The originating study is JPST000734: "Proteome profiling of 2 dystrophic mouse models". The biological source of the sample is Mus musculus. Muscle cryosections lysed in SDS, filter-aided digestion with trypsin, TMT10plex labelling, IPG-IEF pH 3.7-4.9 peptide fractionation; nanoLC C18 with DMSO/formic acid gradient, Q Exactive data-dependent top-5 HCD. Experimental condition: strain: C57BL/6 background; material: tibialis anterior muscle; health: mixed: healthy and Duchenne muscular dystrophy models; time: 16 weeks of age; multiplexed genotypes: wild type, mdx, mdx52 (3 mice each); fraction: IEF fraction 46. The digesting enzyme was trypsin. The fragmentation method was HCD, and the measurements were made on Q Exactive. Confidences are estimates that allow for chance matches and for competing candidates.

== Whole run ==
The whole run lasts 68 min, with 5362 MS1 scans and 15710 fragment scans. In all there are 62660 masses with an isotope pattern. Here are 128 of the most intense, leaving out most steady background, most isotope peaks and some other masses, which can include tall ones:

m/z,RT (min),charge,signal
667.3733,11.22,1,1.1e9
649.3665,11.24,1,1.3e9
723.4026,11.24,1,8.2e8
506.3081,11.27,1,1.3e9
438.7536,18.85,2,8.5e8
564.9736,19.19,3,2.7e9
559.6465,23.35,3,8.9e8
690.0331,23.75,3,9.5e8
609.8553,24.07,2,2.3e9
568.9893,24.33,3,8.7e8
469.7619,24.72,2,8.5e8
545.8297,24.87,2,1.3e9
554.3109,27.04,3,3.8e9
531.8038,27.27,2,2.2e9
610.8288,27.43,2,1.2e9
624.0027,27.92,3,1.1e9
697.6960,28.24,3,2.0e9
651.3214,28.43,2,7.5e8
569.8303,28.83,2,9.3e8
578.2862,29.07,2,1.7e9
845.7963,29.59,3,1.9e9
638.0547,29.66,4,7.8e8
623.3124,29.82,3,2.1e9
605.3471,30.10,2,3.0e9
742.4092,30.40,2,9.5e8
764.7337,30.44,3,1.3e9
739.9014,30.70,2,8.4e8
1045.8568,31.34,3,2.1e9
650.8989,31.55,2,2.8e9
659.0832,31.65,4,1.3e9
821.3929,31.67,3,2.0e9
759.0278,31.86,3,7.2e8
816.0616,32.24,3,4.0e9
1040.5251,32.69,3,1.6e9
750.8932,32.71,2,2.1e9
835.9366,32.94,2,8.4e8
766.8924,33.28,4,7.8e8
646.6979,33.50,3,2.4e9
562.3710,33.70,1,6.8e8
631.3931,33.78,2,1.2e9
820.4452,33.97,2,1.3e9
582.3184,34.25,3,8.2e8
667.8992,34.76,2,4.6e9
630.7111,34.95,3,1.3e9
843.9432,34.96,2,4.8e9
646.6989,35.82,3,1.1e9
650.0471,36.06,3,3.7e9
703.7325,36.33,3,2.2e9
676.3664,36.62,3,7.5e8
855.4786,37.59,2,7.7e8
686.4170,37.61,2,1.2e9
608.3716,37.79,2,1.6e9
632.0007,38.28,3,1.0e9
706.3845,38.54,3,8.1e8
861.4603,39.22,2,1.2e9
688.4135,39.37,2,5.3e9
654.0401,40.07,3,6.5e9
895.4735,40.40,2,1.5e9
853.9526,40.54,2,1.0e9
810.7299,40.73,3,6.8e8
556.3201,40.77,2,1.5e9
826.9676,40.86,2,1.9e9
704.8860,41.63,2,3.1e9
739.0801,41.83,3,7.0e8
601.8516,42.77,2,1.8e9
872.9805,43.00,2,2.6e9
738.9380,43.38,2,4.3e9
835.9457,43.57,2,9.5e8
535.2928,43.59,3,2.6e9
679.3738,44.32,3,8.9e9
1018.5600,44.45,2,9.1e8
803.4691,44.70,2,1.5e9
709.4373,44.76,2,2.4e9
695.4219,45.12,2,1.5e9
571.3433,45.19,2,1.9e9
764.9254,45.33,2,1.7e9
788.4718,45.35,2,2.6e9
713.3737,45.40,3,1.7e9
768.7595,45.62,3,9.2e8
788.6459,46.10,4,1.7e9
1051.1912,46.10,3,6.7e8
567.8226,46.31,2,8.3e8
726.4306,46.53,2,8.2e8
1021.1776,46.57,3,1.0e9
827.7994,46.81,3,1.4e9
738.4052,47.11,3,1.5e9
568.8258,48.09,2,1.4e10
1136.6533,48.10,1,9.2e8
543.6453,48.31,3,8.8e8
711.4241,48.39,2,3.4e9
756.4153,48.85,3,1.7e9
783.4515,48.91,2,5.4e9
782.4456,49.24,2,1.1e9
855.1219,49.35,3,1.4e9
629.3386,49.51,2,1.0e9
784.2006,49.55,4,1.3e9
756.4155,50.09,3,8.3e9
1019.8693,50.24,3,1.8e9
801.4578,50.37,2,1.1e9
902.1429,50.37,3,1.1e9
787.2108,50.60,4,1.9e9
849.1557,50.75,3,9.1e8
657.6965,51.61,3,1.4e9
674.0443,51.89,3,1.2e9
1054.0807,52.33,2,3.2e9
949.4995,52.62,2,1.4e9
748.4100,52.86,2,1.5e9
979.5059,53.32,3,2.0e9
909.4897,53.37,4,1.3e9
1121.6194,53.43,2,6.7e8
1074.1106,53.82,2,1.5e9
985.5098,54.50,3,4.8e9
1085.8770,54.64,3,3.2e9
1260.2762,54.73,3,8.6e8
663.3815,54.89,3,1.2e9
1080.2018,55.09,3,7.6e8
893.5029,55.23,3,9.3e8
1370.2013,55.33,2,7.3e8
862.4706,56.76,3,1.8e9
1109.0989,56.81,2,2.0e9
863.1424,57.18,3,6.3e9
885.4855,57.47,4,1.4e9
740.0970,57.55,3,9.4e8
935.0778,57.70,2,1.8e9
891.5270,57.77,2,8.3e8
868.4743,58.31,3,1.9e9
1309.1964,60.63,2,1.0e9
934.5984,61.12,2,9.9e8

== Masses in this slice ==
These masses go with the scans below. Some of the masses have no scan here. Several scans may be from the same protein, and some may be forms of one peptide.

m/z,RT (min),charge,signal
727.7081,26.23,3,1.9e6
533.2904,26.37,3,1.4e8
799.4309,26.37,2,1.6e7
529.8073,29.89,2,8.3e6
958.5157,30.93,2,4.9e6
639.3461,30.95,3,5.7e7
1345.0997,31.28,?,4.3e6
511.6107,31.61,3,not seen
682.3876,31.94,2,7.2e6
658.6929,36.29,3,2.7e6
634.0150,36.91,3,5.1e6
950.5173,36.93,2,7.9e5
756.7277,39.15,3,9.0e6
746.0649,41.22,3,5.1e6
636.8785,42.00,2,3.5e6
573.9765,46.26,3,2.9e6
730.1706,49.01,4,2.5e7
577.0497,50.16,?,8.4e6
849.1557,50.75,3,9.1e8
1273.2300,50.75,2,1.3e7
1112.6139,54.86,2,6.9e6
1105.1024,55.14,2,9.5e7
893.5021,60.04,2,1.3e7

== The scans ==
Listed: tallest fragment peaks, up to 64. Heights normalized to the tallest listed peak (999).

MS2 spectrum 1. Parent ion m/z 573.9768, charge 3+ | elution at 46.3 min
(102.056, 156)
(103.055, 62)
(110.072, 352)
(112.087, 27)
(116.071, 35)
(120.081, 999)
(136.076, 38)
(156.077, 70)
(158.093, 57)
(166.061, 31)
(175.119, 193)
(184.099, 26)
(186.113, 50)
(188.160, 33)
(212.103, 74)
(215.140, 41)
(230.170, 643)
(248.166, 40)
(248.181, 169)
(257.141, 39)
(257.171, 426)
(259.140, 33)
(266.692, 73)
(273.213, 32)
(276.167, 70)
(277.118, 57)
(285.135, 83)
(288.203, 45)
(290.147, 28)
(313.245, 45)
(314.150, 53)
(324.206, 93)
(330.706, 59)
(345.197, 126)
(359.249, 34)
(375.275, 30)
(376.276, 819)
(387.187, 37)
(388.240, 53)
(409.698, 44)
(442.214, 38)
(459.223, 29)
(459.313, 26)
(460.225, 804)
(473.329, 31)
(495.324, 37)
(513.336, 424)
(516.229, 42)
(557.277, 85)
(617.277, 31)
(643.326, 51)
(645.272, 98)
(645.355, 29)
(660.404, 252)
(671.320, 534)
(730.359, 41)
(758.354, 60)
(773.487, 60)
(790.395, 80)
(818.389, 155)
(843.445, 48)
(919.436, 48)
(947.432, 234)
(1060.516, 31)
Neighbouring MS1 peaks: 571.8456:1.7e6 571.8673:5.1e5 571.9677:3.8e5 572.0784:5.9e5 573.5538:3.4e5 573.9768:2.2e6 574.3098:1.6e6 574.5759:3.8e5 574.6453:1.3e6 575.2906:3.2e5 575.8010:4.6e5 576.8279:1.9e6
Possible peptides: {"[TMT6plex]-DDPNFEIFHK[TMT6plex]": 0.99}
Source protein: Collagen alpha-1(XXVIII) chain (Col28a1, Q2UY11)
Ion assignments: 102.056 imm E | 110.072 imm H | 120.081 imm F | 212.103 int. PN | 230.170 tag ion | 257.141 int. FH-CO | 257.171 y2++ | 277.118 int. FE | 285.135 int. FH | 330.706 y3++ | 345.197 b1 | 359.249 y1-NH3 | 376.276 y1 | 442.214 b2-H2O | 460.225 b2 | 495.324 y2-H2O | 513.336 y2 | 557.277 b3 | 643.326 a4 | 660.404 y3 | 671.320 b4 | 773.487 y4 | 790.395 a5 | 818.389 b5 | 919.436 a6 | 947.432 b6 | 1060.516 b7

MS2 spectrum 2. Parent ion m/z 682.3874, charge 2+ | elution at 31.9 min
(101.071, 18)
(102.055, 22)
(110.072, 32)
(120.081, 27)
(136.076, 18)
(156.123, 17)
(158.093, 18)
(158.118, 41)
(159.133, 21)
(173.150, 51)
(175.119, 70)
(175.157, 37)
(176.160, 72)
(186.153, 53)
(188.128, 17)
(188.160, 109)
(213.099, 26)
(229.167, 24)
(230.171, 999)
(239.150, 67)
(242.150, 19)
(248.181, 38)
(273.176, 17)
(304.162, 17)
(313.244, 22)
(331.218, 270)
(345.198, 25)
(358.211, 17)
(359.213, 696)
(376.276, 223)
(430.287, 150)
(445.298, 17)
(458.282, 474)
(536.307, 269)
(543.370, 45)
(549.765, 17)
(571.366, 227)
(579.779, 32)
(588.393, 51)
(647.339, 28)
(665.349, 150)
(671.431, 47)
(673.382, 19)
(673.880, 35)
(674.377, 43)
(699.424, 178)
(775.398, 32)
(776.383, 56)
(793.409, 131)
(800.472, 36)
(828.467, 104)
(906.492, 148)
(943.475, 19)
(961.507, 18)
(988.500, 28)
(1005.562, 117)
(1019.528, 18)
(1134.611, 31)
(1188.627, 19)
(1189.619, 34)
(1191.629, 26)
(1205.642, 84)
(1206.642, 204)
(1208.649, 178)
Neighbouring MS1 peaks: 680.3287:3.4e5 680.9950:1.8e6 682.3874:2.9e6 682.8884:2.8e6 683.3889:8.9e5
Possible peptides: {"[TMT6plex]-EVLQEC[Carbamidomethyl]K[TMT6plex]": 0.99}
Source protein: Protein Dr1 (Dr1, Q91WV0)
Ion assignments: 101.071 imm Q | 102.055 imm E | 230.171 tag ion | 242.150 int. LQ | 331.218 a1 | 359.213 b1 | 376.276 y1 | 430.287 a2 | 458.282 b2 | 536.307 y2 | 543.370 a3 | 571.366 b3 | 647.339 y3-H2O | 665.349 y3 | 671.431 a4 | 673.382 precursor-H2O++ | 673.880 precursor-NH3++ | 674.377 precursor-NH3++ 13C | 699.424 b4 | 775.398 y4-H2O | 776.383 y4-NH3 | 793.409 y4 | 800.472 a5 | 828.467 b5 | 906.492 y5 | 988.500 b6 | 1005.562 y6

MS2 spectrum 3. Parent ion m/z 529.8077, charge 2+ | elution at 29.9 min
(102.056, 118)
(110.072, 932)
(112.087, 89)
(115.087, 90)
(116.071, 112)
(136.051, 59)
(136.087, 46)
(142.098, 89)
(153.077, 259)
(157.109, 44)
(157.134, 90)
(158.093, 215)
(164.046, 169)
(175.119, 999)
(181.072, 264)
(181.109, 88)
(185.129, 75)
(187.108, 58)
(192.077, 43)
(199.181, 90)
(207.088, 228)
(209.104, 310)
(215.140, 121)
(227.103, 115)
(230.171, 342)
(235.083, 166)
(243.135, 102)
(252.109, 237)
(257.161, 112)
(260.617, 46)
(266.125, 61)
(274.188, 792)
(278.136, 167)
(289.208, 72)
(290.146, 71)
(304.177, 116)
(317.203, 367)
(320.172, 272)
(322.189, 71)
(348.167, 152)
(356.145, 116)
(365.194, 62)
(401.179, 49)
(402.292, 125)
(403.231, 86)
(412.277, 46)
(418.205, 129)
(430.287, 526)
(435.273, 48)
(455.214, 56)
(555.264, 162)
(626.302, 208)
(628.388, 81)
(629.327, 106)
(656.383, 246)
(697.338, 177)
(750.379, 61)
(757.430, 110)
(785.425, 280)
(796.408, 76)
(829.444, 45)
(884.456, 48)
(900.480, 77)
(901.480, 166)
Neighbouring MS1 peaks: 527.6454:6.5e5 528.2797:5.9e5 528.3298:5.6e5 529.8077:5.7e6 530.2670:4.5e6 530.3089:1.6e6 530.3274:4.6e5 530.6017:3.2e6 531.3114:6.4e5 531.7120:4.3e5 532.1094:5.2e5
Possible peptides: {"[TMT6plex]-SLPELDR": 0.98}
Source protein: Band 4.1-like protein 1 (Epb41l1, Q9Z2H5)
Ion assignments: 102.056 imm E | 112.087 imm R-NH3 | 157.109 y1-H2O | 158.093 y1-NH3 | 175.119 y1 | 230.171 tag ion | 289.208 a1 | 290.146 y2 | 317.203 b1 | 402.292 a2 | 403.231 y3 | 412.277 b2-H2O | 430.287 b2 | 455.214 int. PELD | 628.388 a4 | 629.327 y5 | 656.383 b4

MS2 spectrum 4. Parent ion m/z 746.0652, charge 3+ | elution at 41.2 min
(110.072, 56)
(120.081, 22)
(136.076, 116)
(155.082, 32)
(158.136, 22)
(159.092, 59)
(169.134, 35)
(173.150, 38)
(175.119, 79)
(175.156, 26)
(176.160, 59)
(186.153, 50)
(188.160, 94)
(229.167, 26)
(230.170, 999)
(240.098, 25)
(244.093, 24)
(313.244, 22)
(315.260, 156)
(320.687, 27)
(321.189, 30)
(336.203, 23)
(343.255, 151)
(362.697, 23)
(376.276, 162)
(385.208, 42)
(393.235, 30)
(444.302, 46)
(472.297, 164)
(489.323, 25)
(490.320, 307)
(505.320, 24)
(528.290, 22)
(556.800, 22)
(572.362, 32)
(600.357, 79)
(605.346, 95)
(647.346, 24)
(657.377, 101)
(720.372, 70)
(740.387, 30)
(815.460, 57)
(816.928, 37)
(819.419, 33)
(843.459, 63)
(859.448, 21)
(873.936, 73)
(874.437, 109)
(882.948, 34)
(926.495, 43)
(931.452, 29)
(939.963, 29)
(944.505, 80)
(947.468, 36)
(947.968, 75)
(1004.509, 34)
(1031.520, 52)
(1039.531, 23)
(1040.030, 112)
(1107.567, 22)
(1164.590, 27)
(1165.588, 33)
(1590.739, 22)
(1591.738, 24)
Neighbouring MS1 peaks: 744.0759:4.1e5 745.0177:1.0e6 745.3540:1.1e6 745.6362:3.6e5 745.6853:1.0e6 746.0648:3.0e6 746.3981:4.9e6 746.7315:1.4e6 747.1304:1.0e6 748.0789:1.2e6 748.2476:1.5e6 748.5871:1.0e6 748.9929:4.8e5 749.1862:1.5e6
Possible peptides: {"[TMT6plex]-IEQGWTYGPVRDDNK[TMT6plex]": 0.99}
Source protein: Ryanodine receptor 1 (Ryr1, E9PZQ0)
Ion assignments: 136.076 imm Y | 155.082 int. GP | 159.092 imm W | 230.170 tag ion | 315.260 a1 | 343.255 b1 | 376.276 y1 | 444.302 a2 | 472.297 b2 | 490.320 y2 | 528.290 y7-NH3++ | 556.800 y8-NH3++ | 572.362 a3 | 600.357 b3 | 605.346 y3 | 657.377 b4 | 720.372 y4 | 740.387 precursor-NH3+++ | 815.460 a5 | 843.459 b5 | 859.448 y5-NH3 | 873.936 b13++ | 874.437 y13-NH3++ | 882.948 y13++ | 926.495 b6-H2O | 944.505 b6 | 947.468 y14++ | 947.968 y14++ 13C | 1107.567 b7 | 1164.590 b8 | 1165.588 b8 13C

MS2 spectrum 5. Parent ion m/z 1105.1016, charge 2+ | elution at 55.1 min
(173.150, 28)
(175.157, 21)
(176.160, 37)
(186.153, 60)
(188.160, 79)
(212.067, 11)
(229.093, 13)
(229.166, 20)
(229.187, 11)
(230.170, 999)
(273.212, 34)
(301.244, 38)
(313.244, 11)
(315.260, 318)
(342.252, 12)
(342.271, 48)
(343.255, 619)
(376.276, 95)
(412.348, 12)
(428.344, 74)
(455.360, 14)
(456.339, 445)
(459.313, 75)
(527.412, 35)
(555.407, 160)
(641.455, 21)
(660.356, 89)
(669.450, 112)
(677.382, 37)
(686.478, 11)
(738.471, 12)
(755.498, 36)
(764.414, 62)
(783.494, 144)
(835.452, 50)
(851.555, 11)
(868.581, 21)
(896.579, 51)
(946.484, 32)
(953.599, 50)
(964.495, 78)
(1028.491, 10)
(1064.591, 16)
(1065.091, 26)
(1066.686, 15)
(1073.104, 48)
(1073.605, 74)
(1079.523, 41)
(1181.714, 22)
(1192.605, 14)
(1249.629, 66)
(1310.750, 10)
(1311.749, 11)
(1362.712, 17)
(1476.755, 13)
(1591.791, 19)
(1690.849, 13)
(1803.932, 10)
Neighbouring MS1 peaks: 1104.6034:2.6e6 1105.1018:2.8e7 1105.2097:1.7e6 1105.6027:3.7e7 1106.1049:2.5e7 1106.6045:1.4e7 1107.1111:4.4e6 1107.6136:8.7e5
Possible peptides: {"[TMT6plex]-IIVNNLGIDEASW[Dioxidation]M[Oxidation]K[TMT6plex]": 0.85, "something else": 0.15}
Source protein: Ryanodine receptor 1 (Ryr1, E9PZQ0)
Ion assignments: 229.093 int. NN | 230.170 tag ion | 315.260 a1 | 343.255 b1 | 376.276 y1 | 428.344 a2 | 456.339 b2 | 459.313 y2-CH4SO | 527.412 a3 | 555.407 b3 | 641.455 a4 | 669.450 b4 | 677.382 y3-CH4SO | 755.498 a5 | 764.414 y4-CH4SO | 783.494 b5 | 835.452 y5-CH4SO | 868.581 a6 | 896.579 b6 | 953.599 b7 | 964.495 y6-CH4SO | 1028.491 y6 | 1066.686 b8 | 1073.104 precursor-CH4SO++ | 1073.605 precursor-CH4SO++ 13C | 1079.523 y7-CH4SO | 1181.714 b9 | 1192.605 y8-CH4SO | 1249.629 y9-CH4SO | 1310.750 b10 | 1311.749 b10 13C | 1362.712 y10-CH4SO | 1476.755 y11-CH4SO

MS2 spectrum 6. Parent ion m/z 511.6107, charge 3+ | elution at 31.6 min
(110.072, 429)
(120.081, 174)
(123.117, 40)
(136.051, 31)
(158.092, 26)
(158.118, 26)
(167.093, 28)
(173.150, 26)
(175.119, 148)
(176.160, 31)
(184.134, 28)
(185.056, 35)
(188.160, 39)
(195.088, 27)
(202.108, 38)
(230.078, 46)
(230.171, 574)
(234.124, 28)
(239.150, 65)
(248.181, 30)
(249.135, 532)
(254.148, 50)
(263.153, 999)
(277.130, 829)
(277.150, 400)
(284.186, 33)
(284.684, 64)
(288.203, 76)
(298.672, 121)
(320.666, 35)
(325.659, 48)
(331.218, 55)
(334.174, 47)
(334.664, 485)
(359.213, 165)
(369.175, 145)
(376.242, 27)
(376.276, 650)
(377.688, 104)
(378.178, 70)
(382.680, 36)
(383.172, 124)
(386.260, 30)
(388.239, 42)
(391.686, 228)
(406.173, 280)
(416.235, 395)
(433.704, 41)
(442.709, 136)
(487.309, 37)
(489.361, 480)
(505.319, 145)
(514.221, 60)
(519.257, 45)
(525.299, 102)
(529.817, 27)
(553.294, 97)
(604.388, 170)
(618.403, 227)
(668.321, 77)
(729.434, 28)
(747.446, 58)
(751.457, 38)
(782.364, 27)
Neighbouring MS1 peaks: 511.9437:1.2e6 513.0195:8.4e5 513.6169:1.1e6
Possible peptides: {"[TMT6plex]-EGHDNFDLK[TMT6plex]": 0.99}
Source protein: Abscission/NoCut checkpoint regulator (Zfyve19, Q9DAZ9)
Ion assignments: 110.072 imm H | 120.081 imm F | 167.093 int. GH-CO | 195.088 int. GH | 230.078 int. DN | 230.171 tag ion | 277.150 b3++ | 325.659 b4-H2O++ | 331.218 a1 | 334.664 b4++ | 359.213 b1 | 376.276 y1 | 382.680 b5-H2O++ | 383.172 b5-NH3++ | 388.239 a2 | 391.686 b5++ | 416.235 b2 | 489.361 y2 | 514.221 b7-NH3++ | 525.299 a3 | 553.294 b3 | 604.388 y3 | 668.321 b4 | 751.457 y4 | 782.364 b5

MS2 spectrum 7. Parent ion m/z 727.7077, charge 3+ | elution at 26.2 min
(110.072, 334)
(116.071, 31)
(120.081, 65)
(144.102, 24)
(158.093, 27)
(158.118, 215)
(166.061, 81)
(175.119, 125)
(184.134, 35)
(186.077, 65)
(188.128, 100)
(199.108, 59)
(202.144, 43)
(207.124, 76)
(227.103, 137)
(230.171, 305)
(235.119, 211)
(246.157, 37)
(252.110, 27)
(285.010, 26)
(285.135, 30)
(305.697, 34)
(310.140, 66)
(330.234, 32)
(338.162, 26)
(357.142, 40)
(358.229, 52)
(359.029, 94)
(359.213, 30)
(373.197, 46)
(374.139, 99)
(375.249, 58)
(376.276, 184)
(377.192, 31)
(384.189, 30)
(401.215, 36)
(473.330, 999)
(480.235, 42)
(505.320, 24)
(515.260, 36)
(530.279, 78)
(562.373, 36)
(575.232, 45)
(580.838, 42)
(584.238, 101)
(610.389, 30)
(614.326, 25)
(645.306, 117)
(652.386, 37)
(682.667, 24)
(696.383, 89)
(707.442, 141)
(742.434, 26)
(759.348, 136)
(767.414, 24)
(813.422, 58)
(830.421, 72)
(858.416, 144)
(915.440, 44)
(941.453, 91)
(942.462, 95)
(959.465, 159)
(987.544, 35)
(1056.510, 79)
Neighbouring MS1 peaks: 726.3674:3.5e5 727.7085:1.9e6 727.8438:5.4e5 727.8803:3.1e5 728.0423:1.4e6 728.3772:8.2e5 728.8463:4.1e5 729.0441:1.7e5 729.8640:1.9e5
Possible peptides: {"[TMT6plex]-QGDDGGVTPEM[Oxidation]AAPHPK[TMT6plex]": 0.99}
Source protein: Sentrin-specific protease 7 (Senp7, Q8BUH8)
Ion assignments: 110.072 imm H | 199.108 int. TP | 207.124 int. PH-CO | 227.103 int. PE | 230.171 tag ion | 235.119 int. PH | 305.697 y3++ | 330.234 a1 | 358.229 b1 | 374.139 int. PEM[Oxidation] | 376.276 y1 | 377.192 int. AAPH | 473.330 y2 | 530.279 b3 | 610.389 y3 | 645.306 b4 | 707.442 y4 | 759.348 b6 | 830.421 a7 | 858.416 b7 | 941.453 b8-H2O | 942.462 b8-H2O 13C | 959.465 b8 | 1056.510 b9

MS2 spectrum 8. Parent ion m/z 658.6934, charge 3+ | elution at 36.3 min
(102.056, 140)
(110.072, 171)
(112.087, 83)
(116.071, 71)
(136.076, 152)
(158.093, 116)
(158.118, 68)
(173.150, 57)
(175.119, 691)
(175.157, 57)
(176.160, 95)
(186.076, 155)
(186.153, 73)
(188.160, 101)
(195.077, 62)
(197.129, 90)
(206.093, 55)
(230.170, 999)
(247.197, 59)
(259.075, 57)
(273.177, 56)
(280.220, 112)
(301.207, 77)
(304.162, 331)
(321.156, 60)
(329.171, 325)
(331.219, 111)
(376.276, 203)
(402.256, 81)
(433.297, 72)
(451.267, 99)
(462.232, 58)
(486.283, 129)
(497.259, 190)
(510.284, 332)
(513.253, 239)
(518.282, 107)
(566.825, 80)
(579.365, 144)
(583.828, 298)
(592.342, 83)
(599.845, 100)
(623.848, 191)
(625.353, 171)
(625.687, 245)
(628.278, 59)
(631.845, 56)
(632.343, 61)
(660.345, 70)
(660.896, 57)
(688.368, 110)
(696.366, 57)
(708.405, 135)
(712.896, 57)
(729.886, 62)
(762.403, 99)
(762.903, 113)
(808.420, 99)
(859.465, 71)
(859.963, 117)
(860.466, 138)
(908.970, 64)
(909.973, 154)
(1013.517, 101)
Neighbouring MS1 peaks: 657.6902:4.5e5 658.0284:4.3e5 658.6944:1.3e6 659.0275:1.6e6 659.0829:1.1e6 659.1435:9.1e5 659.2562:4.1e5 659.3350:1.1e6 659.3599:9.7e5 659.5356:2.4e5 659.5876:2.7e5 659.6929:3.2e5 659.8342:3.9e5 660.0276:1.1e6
Possible peptides: {"[TMT6plex]-TFSEK[TMT6plex]DK[Succinyl]EIYR": 0.85, "something else": 0.15}
Source protein: Ryanodine receptor 1 (Ryr1, E9PZQ0)
Ion assignments: 102.056 imm E | 112.087 imm R-NH3 | 136.076 imm Y | 158.093 y1-NH3 | 175.119 y1 | 230.170 tag ion | 321.156 y2-NH3 | 331.219 b1 | 451.267 y3 | 462.232 y6++ | 583.828 b6++ | 632.343 y7-NH3++ | 762.403 b8++ | 762.903 b8++ 13C | 808.420 y5

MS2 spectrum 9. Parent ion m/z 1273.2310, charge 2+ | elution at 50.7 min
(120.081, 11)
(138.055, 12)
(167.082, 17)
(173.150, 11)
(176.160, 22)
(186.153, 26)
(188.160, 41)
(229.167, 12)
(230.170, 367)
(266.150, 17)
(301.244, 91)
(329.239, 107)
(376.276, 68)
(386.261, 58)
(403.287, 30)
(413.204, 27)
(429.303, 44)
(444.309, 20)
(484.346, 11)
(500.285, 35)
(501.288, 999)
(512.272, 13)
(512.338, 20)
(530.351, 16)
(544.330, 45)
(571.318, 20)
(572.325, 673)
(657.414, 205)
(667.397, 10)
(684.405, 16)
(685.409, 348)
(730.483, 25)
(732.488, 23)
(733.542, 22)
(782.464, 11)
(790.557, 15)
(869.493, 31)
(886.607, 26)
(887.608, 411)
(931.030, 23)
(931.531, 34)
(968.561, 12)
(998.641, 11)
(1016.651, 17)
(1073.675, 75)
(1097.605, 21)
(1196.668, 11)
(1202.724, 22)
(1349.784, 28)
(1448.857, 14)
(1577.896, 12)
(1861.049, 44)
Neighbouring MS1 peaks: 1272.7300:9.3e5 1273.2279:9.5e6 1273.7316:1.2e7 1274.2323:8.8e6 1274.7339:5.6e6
Possible peptides: {"[TMT6plex]-VGDAIPSVEVFEGEPGK[TMT6plex]K[TMT6plex]": 0.99}
Source protein: Peroxiredoxin-5, mitochondrial (Prdx5, P99029)
Ion assignments: 120.081 imm F | 230.170 tag ion | 301.244 a1 | 329.239 b1 | 376.276 y1 | 386.261 b2 | 413.204 int. PSVE | 501.288 b3 | 512.272 int. PSVEV | 512.338 int. PGK[TMT6plex] | 544.330 a4 | 572.325 b4 | 657.414 a5 | 667.397 b5-H2O | 685.409 b5 | 733.542 y2 | 782.464 b6 | 790.557 y3 | 869.493 b7 | 887.608 y4 | 931.030 y13++ | 931.531 y13++ 13C | 968.561 b8 | 998.641 y5-H2O | 1016.651 y5 | 1073.675 y6 | 1097.605 b9 | 1196.668 b10 | 1202.724 y7 | 1349.784 y8 | 1448.857 y9 | 1577.896 y10 | 1861.049 y13

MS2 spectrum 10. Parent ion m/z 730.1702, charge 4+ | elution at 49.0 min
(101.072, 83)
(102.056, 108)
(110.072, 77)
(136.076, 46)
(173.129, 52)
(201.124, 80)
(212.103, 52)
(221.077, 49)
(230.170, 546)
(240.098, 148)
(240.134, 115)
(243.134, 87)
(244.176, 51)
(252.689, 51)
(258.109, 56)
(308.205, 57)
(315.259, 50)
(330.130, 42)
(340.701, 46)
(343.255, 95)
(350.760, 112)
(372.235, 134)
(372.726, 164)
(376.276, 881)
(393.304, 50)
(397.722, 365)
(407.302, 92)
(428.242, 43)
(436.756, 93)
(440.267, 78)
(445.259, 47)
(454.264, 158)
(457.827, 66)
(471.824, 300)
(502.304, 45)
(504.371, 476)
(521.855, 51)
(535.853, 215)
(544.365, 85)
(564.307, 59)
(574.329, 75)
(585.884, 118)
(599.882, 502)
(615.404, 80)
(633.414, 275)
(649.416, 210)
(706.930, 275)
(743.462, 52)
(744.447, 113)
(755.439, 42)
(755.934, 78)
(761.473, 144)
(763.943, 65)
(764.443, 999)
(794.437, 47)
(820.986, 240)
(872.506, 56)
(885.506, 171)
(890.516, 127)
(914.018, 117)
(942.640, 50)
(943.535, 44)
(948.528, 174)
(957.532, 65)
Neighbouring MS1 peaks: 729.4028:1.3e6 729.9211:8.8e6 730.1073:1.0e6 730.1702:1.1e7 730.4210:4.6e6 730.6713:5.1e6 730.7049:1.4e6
Possible peptides: {"[TMT6plex]-IK[TMT6plex]LEQDVQILEQ[Deamidated]Q[Deamidated]LQQM[Oxidation]K[TMT6plex]": 0.15, "[TMT6plex]-IK[TMT6plex]LEQDVQILEQQ[Deamidated]LQQ[Deamidated]M[Oxidation]K[TMT6plex]": 0.15, "[TMT6plex]-IK[TMT6plex]LEQDVQILEQQ[Deamidated]LQ[Deamidated]QM[Oxidation]K[TMT6plex]": 0.15, "[TMT6plex]-IK[TMT6plex]LEQDVQILEQ[Deamidated]QLQQ[Deamidated]M[Oxidation]K[TMT6plex]": 0.10, "something else": 0.45}
Source protein: Dynein regulatory complex protein 1 (Drc1, Q3USS3), if the peptide is right
Ion assignments under the best match: 101.072 imm Q | 102.056 imm E | 230.170 tag ion | 315.259 a1 | 343.255 b1 | 350.760 b2++ | 376.276 y1 | 407.302 b3++ | 471.824 b4++ | 535.853 b5++ | 706.930 b8++ | 942.640 b4

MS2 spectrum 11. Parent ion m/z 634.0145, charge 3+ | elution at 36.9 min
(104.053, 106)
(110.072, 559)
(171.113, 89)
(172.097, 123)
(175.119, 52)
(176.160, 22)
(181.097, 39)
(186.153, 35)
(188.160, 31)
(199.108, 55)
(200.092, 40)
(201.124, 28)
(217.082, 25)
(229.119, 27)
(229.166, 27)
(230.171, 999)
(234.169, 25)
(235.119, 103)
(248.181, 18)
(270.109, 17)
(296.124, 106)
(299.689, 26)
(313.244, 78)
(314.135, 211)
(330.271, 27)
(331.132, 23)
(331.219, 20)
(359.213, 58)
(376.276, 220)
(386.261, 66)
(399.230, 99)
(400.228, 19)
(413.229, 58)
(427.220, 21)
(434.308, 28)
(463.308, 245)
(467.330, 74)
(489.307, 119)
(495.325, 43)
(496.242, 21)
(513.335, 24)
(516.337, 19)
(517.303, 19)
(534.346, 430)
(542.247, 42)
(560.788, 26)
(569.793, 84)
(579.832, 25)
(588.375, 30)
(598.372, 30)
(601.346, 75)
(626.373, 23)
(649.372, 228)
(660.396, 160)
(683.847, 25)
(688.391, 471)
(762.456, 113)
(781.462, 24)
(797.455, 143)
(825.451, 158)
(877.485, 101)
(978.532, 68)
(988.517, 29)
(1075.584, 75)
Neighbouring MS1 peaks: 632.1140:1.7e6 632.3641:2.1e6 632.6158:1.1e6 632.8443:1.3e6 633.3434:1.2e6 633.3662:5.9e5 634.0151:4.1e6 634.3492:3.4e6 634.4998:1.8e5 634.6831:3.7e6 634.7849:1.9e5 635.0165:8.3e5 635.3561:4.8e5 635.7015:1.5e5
Possible peptides: {"[TMT6plex]-VMK[Succinyl]HPTDLDASK[TMT6plex]": 0.90}
Source protein: Creatine kinase S-type, mitochondrial (Ckmt2, Q6P8J7)
Ion assignments: 104.053 imm M | 110.072 imm H | 171.113 int. PT-CO | 181.097 int. PT-H2O | 199.108 int. PT | 201.124 int. DL-CO | 217.082 int. TD | 229.119 int. DL | 230.171 tag ion | 235.119 int. HP | 296.124 int. PTD-H2O | 314.135 int. PTD | 376.276 y1 | 413.229 b4++ | 427.220 int. PTDL | 463.308 y2 | 516.337 y3-H2O | 534.346 y3 | 542.247 int. PTDLD | 560.788 b7-H2O++ | 569.793 b7++ | 649.372 y4 | 660.396 a3 | 683.847 b9++ | 688.391 b3 | 762.456 y5 | 797.455 a4 | 825.451 b4 | 877.485 y6 | 978.532 y7 | 1075.584 y8

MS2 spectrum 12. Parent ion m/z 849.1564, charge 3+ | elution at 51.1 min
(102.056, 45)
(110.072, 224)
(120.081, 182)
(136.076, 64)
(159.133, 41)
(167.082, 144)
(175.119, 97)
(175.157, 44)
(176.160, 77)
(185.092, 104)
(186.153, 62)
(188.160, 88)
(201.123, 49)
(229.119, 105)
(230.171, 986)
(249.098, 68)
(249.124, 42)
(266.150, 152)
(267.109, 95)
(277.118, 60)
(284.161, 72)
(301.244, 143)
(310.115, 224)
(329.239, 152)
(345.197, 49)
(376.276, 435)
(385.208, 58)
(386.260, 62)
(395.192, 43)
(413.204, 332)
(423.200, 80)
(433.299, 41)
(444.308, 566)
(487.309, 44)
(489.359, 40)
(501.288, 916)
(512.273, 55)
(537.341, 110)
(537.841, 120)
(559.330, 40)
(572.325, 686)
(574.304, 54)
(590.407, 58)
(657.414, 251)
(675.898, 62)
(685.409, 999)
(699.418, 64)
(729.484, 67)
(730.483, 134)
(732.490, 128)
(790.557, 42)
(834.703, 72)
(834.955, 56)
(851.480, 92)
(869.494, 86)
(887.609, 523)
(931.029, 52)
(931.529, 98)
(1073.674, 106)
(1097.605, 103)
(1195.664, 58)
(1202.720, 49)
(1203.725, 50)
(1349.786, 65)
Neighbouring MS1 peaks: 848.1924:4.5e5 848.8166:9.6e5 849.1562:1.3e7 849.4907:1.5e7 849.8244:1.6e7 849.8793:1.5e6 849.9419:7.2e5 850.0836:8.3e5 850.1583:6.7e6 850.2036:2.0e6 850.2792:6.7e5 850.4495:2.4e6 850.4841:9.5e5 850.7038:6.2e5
The same neutral mass as scan 9, in a different charge state and at about the same time. The peaks in common include that scan's b9, y1, y3, y4, y6, y7, y8 and y13++.
Possible peptides: {"[TMT6plex]-VGDAIPSVEVFEGEPGK[TMT6plex]K[TMT6plex]": 0.99}
Source protein: Peroxiredoxin-5, mitochondrial (Prdx5, P99029)
Ion assignments: 102.056 imm E | 120.081 imm F | 167.082 int. PS-H2O | 185.092 int. PS | 201.123 int. VE-CO | 229.119 int. VE | 230.171 tag ion | 249.124 int. FE-CO | 266.150 int. PSV-H2O | 277.118 int. FE | 284.161 int. PSV | 301.244 a1 | 329.239 b1 | 376.276 y1 | 386.260 b2 | 413.204 int. PSVE | 444.308 y4++ | 501.288 b3 | 512.273 int. PSVEV | 537.341 y6++ | 537.841 y6++ 13C | 572.325 b4 | 657.414 a5 | 685.409 b5 | 790.557 y3 | 851.480 b7-H2O | 869.494 b7 | 887.609 y4 | 931.029 y13++ | 931.529 y13++ 13C | 1073.674 y6 | 1097.605 b9 | 1202.720 y7 | 1203.725 y7 13C | 1349.786 y8

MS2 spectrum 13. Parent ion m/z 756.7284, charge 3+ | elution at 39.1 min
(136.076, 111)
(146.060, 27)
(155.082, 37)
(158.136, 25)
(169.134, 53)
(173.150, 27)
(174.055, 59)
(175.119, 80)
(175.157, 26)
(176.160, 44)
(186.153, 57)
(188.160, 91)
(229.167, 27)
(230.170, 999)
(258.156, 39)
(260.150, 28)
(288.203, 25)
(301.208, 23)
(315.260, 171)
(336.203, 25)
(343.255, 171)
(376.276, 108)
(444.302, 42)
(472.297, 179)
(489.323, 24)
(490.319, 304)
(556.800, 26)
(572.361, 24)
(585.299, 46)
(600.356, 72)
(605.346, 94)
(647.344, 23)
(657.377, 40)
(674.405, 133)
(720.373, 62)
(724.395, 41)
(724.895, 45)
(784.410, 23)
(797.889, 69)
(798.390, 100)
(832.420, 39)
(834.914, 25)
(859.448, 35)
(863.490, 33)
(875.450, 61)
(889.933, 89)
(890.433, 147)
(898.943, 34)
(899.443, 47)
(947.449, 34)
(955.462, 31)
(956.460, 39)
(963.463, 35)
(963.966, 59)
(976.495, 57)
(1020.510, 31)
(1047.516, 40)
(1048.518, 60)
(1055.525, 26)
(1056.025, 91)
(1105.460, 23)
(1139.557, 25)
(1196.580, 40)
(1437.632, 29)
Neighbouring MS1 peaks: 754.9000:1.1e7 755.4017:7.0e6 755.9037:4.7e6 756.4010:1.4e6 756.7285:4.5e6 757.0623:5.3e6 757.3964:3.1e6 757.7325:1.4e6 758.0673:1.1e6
Compared with scan 4, this peptide measures about 31.99 Da heavier. The peaks in common include scan 4's b1, b2, b3, b4, y1, y2, y3 and y4. Shifted by that mass, divided by the ion's charge: scan 4's b5 to 875.450, b6 to 976.495, b7 to 1139.557, b8 to 1196.580, b13++ to 889.933.
Possible peptides: {"[TMT6plex]-IEQGW[Dioxidation]TYGPVRDDNK[TMT6plex]": 0.90}
Source protein: Ryanodine receptor 1 (Ryr1, E9PZQ0)
Ion assignments: 136.076 imm Y | 155.082 int. GP | 230.170 tag ion | 315.260 a1 | 343.255 b1 | 376.276 y1 | 444.302 a2 | 472.297 b2 | 490.319 y2 | 556.800 y8-NH3++ | 572.361 a3 | 600.356 b3 | 605.346 y3 | 657.377 b4 | 720.373 y4 | 797.889 y11-NH3++ | 798.390 y11-NH3++ 13C | 832.420 b12++ | 834.914 y12++ | 859.448 y5-NH3 | 875.450 b5 | 889.933 b13++ | 890.433 y13-NH3++ | 898.943 y13++ | 899.443 y13++ 13C | 963.463 y14++ | 963.966 y14++ 13C | 976.495 b6 | 1139.557 b7 | 1196.580 b8

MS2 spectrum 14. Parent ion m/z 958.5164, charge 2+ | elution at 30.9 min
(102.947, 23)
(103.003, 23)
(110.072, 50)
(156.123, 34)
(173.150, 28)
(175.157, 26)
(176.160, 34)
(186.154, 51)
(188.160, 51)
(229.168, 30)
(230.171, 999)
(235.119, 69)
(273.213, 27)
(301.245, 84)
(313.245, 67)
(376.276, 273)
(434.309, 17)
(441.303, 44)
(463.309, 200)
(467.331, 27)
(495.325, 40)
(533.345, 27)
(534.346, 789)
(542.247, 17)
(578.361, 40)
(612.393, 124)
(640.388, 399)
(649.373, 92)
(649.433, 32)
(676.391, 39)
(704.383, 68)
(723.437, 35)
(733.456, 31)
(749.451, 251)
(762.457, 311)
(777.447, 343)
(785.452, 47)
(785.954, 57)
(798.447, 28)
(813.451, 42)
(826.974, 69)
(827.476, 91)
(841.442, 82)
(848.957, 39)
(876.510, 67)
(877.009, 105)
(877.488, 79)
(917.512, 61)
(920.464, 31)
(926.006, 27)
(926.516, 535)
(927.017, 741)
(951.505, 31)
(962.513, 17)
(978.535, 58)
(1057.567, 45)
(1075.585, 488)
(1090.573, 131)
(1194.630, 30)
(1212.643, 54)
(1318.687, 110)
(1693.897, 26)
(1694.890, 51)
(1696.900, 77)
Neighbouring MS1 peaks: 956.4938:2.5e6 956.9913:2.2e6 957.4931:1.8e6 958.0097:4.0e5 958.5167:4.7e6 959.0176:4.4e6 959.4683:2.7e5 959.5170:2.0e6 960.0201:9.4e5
Against scan 11, this peptide measures about 16.00 Da heavier. Shared peaks include that scan's y1, y2, y3, y4, y5, y6, y7 and y8. Shifted by that mass: that scan's b3 to 704.383, b4 to 841.442.
Possible peptides: {"[TMT6plex]-VM[Oxidation]K[Succinyl]HPTDLDASK[TMT6plex]": 0.90}
Source protein: Creatine kinase S-type, mitochondrial (Ckmt2, Q6P8J7)
Ion assignments: 110.072 imm H | 230.171 tag ion | 301.245 a1 | 376.276 y1 | 463.309 y2 | 534.346 y3 | 542.247 int. PTDLD | 640.388 b3-CH4SO | 649.373 y4 | 676.391 a3 | 704.383 b3 | 762.457 y5 | 777.447 b4-CH4SO | 813.451 a4 | 841.442 b4 | 877.488 y6 | 926.516 precursor-CH4SO++ | 927.017 precursor-CH4SO++ 13C | 978.535 y7 | 1057.567 y8-H2O | 1075.585 y8 | 1090.573 b7-CH4SO | 1194.630 y9-H2O | 1212.643 y9 | 1318.687 b9-CH4SO

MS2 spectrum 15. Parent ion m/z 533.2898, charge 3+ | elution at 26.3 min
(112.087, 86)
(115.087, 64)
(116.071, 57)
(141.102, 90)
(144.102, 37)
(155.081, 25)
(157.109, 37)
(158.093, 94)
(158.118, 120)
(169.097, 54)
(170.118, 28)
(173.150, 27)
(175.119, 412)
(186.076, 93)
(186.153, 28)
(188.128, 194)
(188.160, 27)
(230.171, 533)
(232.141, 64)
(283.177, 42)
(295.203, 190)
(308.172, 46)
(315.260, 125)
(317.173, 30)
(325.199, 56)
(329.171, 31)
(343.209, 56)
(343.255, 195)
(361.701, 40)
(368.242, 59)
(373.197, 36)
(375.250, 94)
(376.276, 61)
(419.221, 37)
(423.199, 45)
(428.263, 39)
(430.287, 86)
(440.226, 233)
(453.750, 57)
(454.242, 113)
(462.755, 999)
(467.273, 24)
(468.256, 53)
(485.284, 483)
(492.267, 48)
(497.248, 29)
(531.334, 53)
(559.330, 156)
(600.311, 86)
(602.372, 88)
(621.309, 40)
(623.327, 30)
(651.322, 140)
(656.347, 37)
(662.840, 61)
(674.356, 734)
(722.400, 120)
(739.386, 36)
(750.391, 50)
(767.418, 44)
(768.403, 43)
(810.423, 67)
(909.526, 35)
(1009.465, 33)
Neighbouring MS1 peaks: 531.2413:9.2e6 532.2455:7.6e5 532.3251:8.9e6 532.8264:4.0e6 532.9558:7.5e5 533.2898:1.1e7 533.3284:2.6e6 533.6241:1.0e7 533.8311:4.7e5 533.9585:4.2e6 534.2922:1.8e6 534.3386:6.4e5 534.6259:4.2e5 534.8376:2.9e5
Possible peptides: {"[TMT6plex]-ISEDPARDGPGVR": 0.99}
Source protein: Ryanodine receptor 1 (Ryr1, E9PZQ0)
Ion assignments: 112.087 imm R-NH3 | 141.102 int. PA-CO | 155.081 int. GP | 157.109 y1-H2O | 158.093 y1-NH3 | 169.097 int. PA | 175.119 y1 | 230.171 tag ion | 315.260 a1 | 325.199 int. PAR | 343.255 b1 | 428.263 y4 | 430.287 b2 | 440.226 int. DPAR | 453.750 y9-H2O++ | 454.242 y9-NH3++ | 462.755 y9++ | 468.256 y5-NH3 | 485.284 y5 | 497.248 int. PARDG | 531.334 a3 | 559.330 b3 | 600.311 y6 | 656.347 b4-H2O | 662.840 b11++ | 674.356 b4 | 739.386 y7-NH3 | 810.423 y8-NH3

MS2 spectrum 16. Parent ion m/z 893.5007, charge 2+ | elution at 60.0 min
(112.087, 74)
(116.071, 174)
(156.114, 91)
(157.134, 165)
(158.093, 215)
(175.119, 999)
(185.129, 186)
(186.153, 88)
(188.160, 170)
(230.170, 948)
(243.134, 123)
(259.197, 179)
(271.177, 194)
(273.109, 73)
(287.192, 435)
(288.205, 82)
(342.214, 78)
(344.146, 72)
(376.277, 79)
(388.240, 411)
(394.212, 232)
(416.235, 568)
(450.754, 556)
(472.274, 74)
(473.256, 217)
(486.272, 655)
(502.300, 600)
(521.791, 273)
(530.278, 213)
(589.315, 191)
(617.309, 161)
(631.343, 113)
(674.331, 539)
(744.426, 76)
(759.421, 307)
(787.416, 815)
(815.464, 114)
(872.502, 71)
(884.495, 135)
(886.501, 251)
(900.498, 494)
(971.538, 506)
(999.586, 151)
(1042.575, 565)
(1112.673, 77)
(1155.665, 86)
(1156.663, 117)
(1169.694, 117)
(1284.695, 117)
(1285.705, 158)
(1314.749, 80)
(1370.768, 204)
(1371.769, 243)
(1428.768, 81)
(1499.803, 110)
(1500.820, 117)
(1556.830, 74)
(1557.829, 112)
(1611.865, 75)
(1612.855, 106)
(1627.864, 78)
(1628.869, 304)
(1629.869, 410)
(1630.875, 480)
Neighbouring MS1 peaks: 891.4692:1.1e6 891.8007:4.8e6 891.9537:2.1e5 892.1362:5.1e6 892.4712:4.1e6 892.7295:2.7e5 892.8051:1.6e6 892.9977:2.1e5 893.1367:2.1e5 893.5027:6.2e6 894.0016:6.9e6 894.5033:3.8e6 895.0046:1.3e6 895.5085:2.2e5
Possible peptides: {"[TMT6plex]-GEGGSGLLAAIEE[Methyl]AIR": 0.90}
Source protein: Ryanodine receptor 1 (Ryr1, E9PZQ0)
Ion assignments: 112.087 imm R-NH3 | 157.134 int. LA-CO | 158.093 y1-NH3 | 175.119 y1 | 185.129 int. LA | 230.170 tag ion | 243.134 int. IE | 259.197 a1 | 271.177 y2-NH3 | 273.109 int. EE[Methyl] | 287.192 b1 | 288.205 y2 | 342.214 y3-NH3 | 344.146 int. EE[Methyl]A | 388.240 a2 | 416.235 b2 | 473.256 b3 | 502.300 y4 | 530.278 b4 | 589.315 a5 | 617.309 b5 | 631.343 y5 | 674.331 b6 | 744.426 y6 | 759.421 a7 | 787.416 b7 | 815.464 y7 | 872.502 a8 | 884.495 precursor-H2O++ | 886.501 y8 | 900.498 b8 | 971.538 b9 | 999.586 y9 | 1042.575 b10 | 1112.673 y10 | 1155.665 b11 | 1156.663 b11 13C | 1169.694 y11 | 1284.695 b12 | 1285.705 b12 13C | 1370.768 y14 | 1371.769 y14 13C | 1499.803 y15

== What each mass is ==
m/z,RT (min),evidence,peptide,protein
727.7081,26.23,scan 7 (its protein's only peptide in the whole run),[TMT6plex]-QGDDGGVTPEM[Oxidation]AAPHPK[TMT6plex],Senp7 (rests on one peptide)
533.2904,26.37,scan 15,[TMT6plex]-ISEDPARDGPGVR,Ryr1
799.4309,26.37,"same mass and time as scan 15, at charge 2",[TMT6plex]-ISEDPARDGPGVR,Ryr1
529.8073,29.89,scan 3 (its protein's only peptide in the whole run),[TMT6plex]-SLPELDR,Epb41l1 (rests on one peptide)
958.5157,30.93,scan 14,[TMT6plex]-VM[Oxidation]K[Succinyl]HPTDLDASK[TMT6plex],Ckmt2
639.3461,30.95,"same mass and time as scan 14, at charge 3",[TMT6plex]-VM[Oxidation]K[Succinyl]HPTDLDASK[TMT6plex],Ckmt2
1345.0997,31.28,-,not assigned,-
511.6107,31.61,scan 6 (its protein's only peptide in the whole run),[TMT6plex]-EGHDNFDLK[TMT6plex],Zfyve19 (rests on one peptide)
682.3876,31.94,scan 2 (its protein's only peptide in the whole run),[TMT6plex]-EVLQEC[Carbamidomethyl]K[TMT6plex],Dr1 (rests on one peptide)
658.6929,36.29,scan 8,[TMT6plex]-TFSEK[TMT6plex]DK[Succinyl]EIYR,Ryr1
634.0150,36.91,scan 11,[TMT6plex]-VMK[Succinyl]HPTDLDASK[TMT6plex],Ckmt2
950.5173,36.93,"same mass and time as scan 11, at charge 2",[TMT6plex]-VMK[Succinyl]HPTDLDASK[TMT6plex],Ckmt2
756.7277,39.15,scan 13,[TMT6plex]-IEQGW[Dioxidation]TYGPVRDDNK[TMT6plex],Ryr1
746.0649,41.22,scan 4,[TMT6plex]-IEQGWTYGPVRDDNK[TMT6plex],Ryr1
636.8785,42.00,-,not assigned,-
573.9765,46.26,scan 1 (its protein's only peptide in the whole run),[TMT6plex]-DDPNFEIFHK[TMT6plex],Col28a1 (rests on one peptide)
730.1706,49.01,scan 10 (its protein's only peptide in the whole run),[TMT6plex]-IK[TMT6plex]LEQDVQILEQ[Deamidated]Q[Deamidated]LQQM[Oxidation]K[TMT6plex] (only a guess),"Drc1, if the peptide is right (rests on one peptide)"
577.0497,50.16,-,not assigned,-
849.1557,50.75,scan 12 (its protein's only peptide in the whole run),[TMT6plex]-VGDAIPSVEVFEGEPGK[TMT6plex]K[TMT6plex],Prdx5 (rests on one peptide)
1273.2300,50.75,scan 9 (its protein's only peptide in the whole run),[TMT6plex]-VGDAIPSVEVFEGEPGK[TMT6plex]K[TMT6plex],Prdx5 (rests on one peptide)
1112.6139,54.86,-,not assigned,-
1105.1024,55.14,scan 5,[TMT6plex]-IIVNNLGIDEASW[Dioxidation]M[Oxidation]K[TMT6plex],Ryr1
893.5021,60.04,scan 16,[TMT6plex]-GEGGSGLLAAIEE[Methyl]AIR,Ryr1

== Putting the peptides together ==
- Scans 4, 5, 8, 13, 15 and 16: 5 peptides of Ryanodine receptor 1 (Ryr1, E9PZQ0). These scans cover residues 888-902, 2371-2399, 2797-2807 and 3323-3337 of its 5035 residues.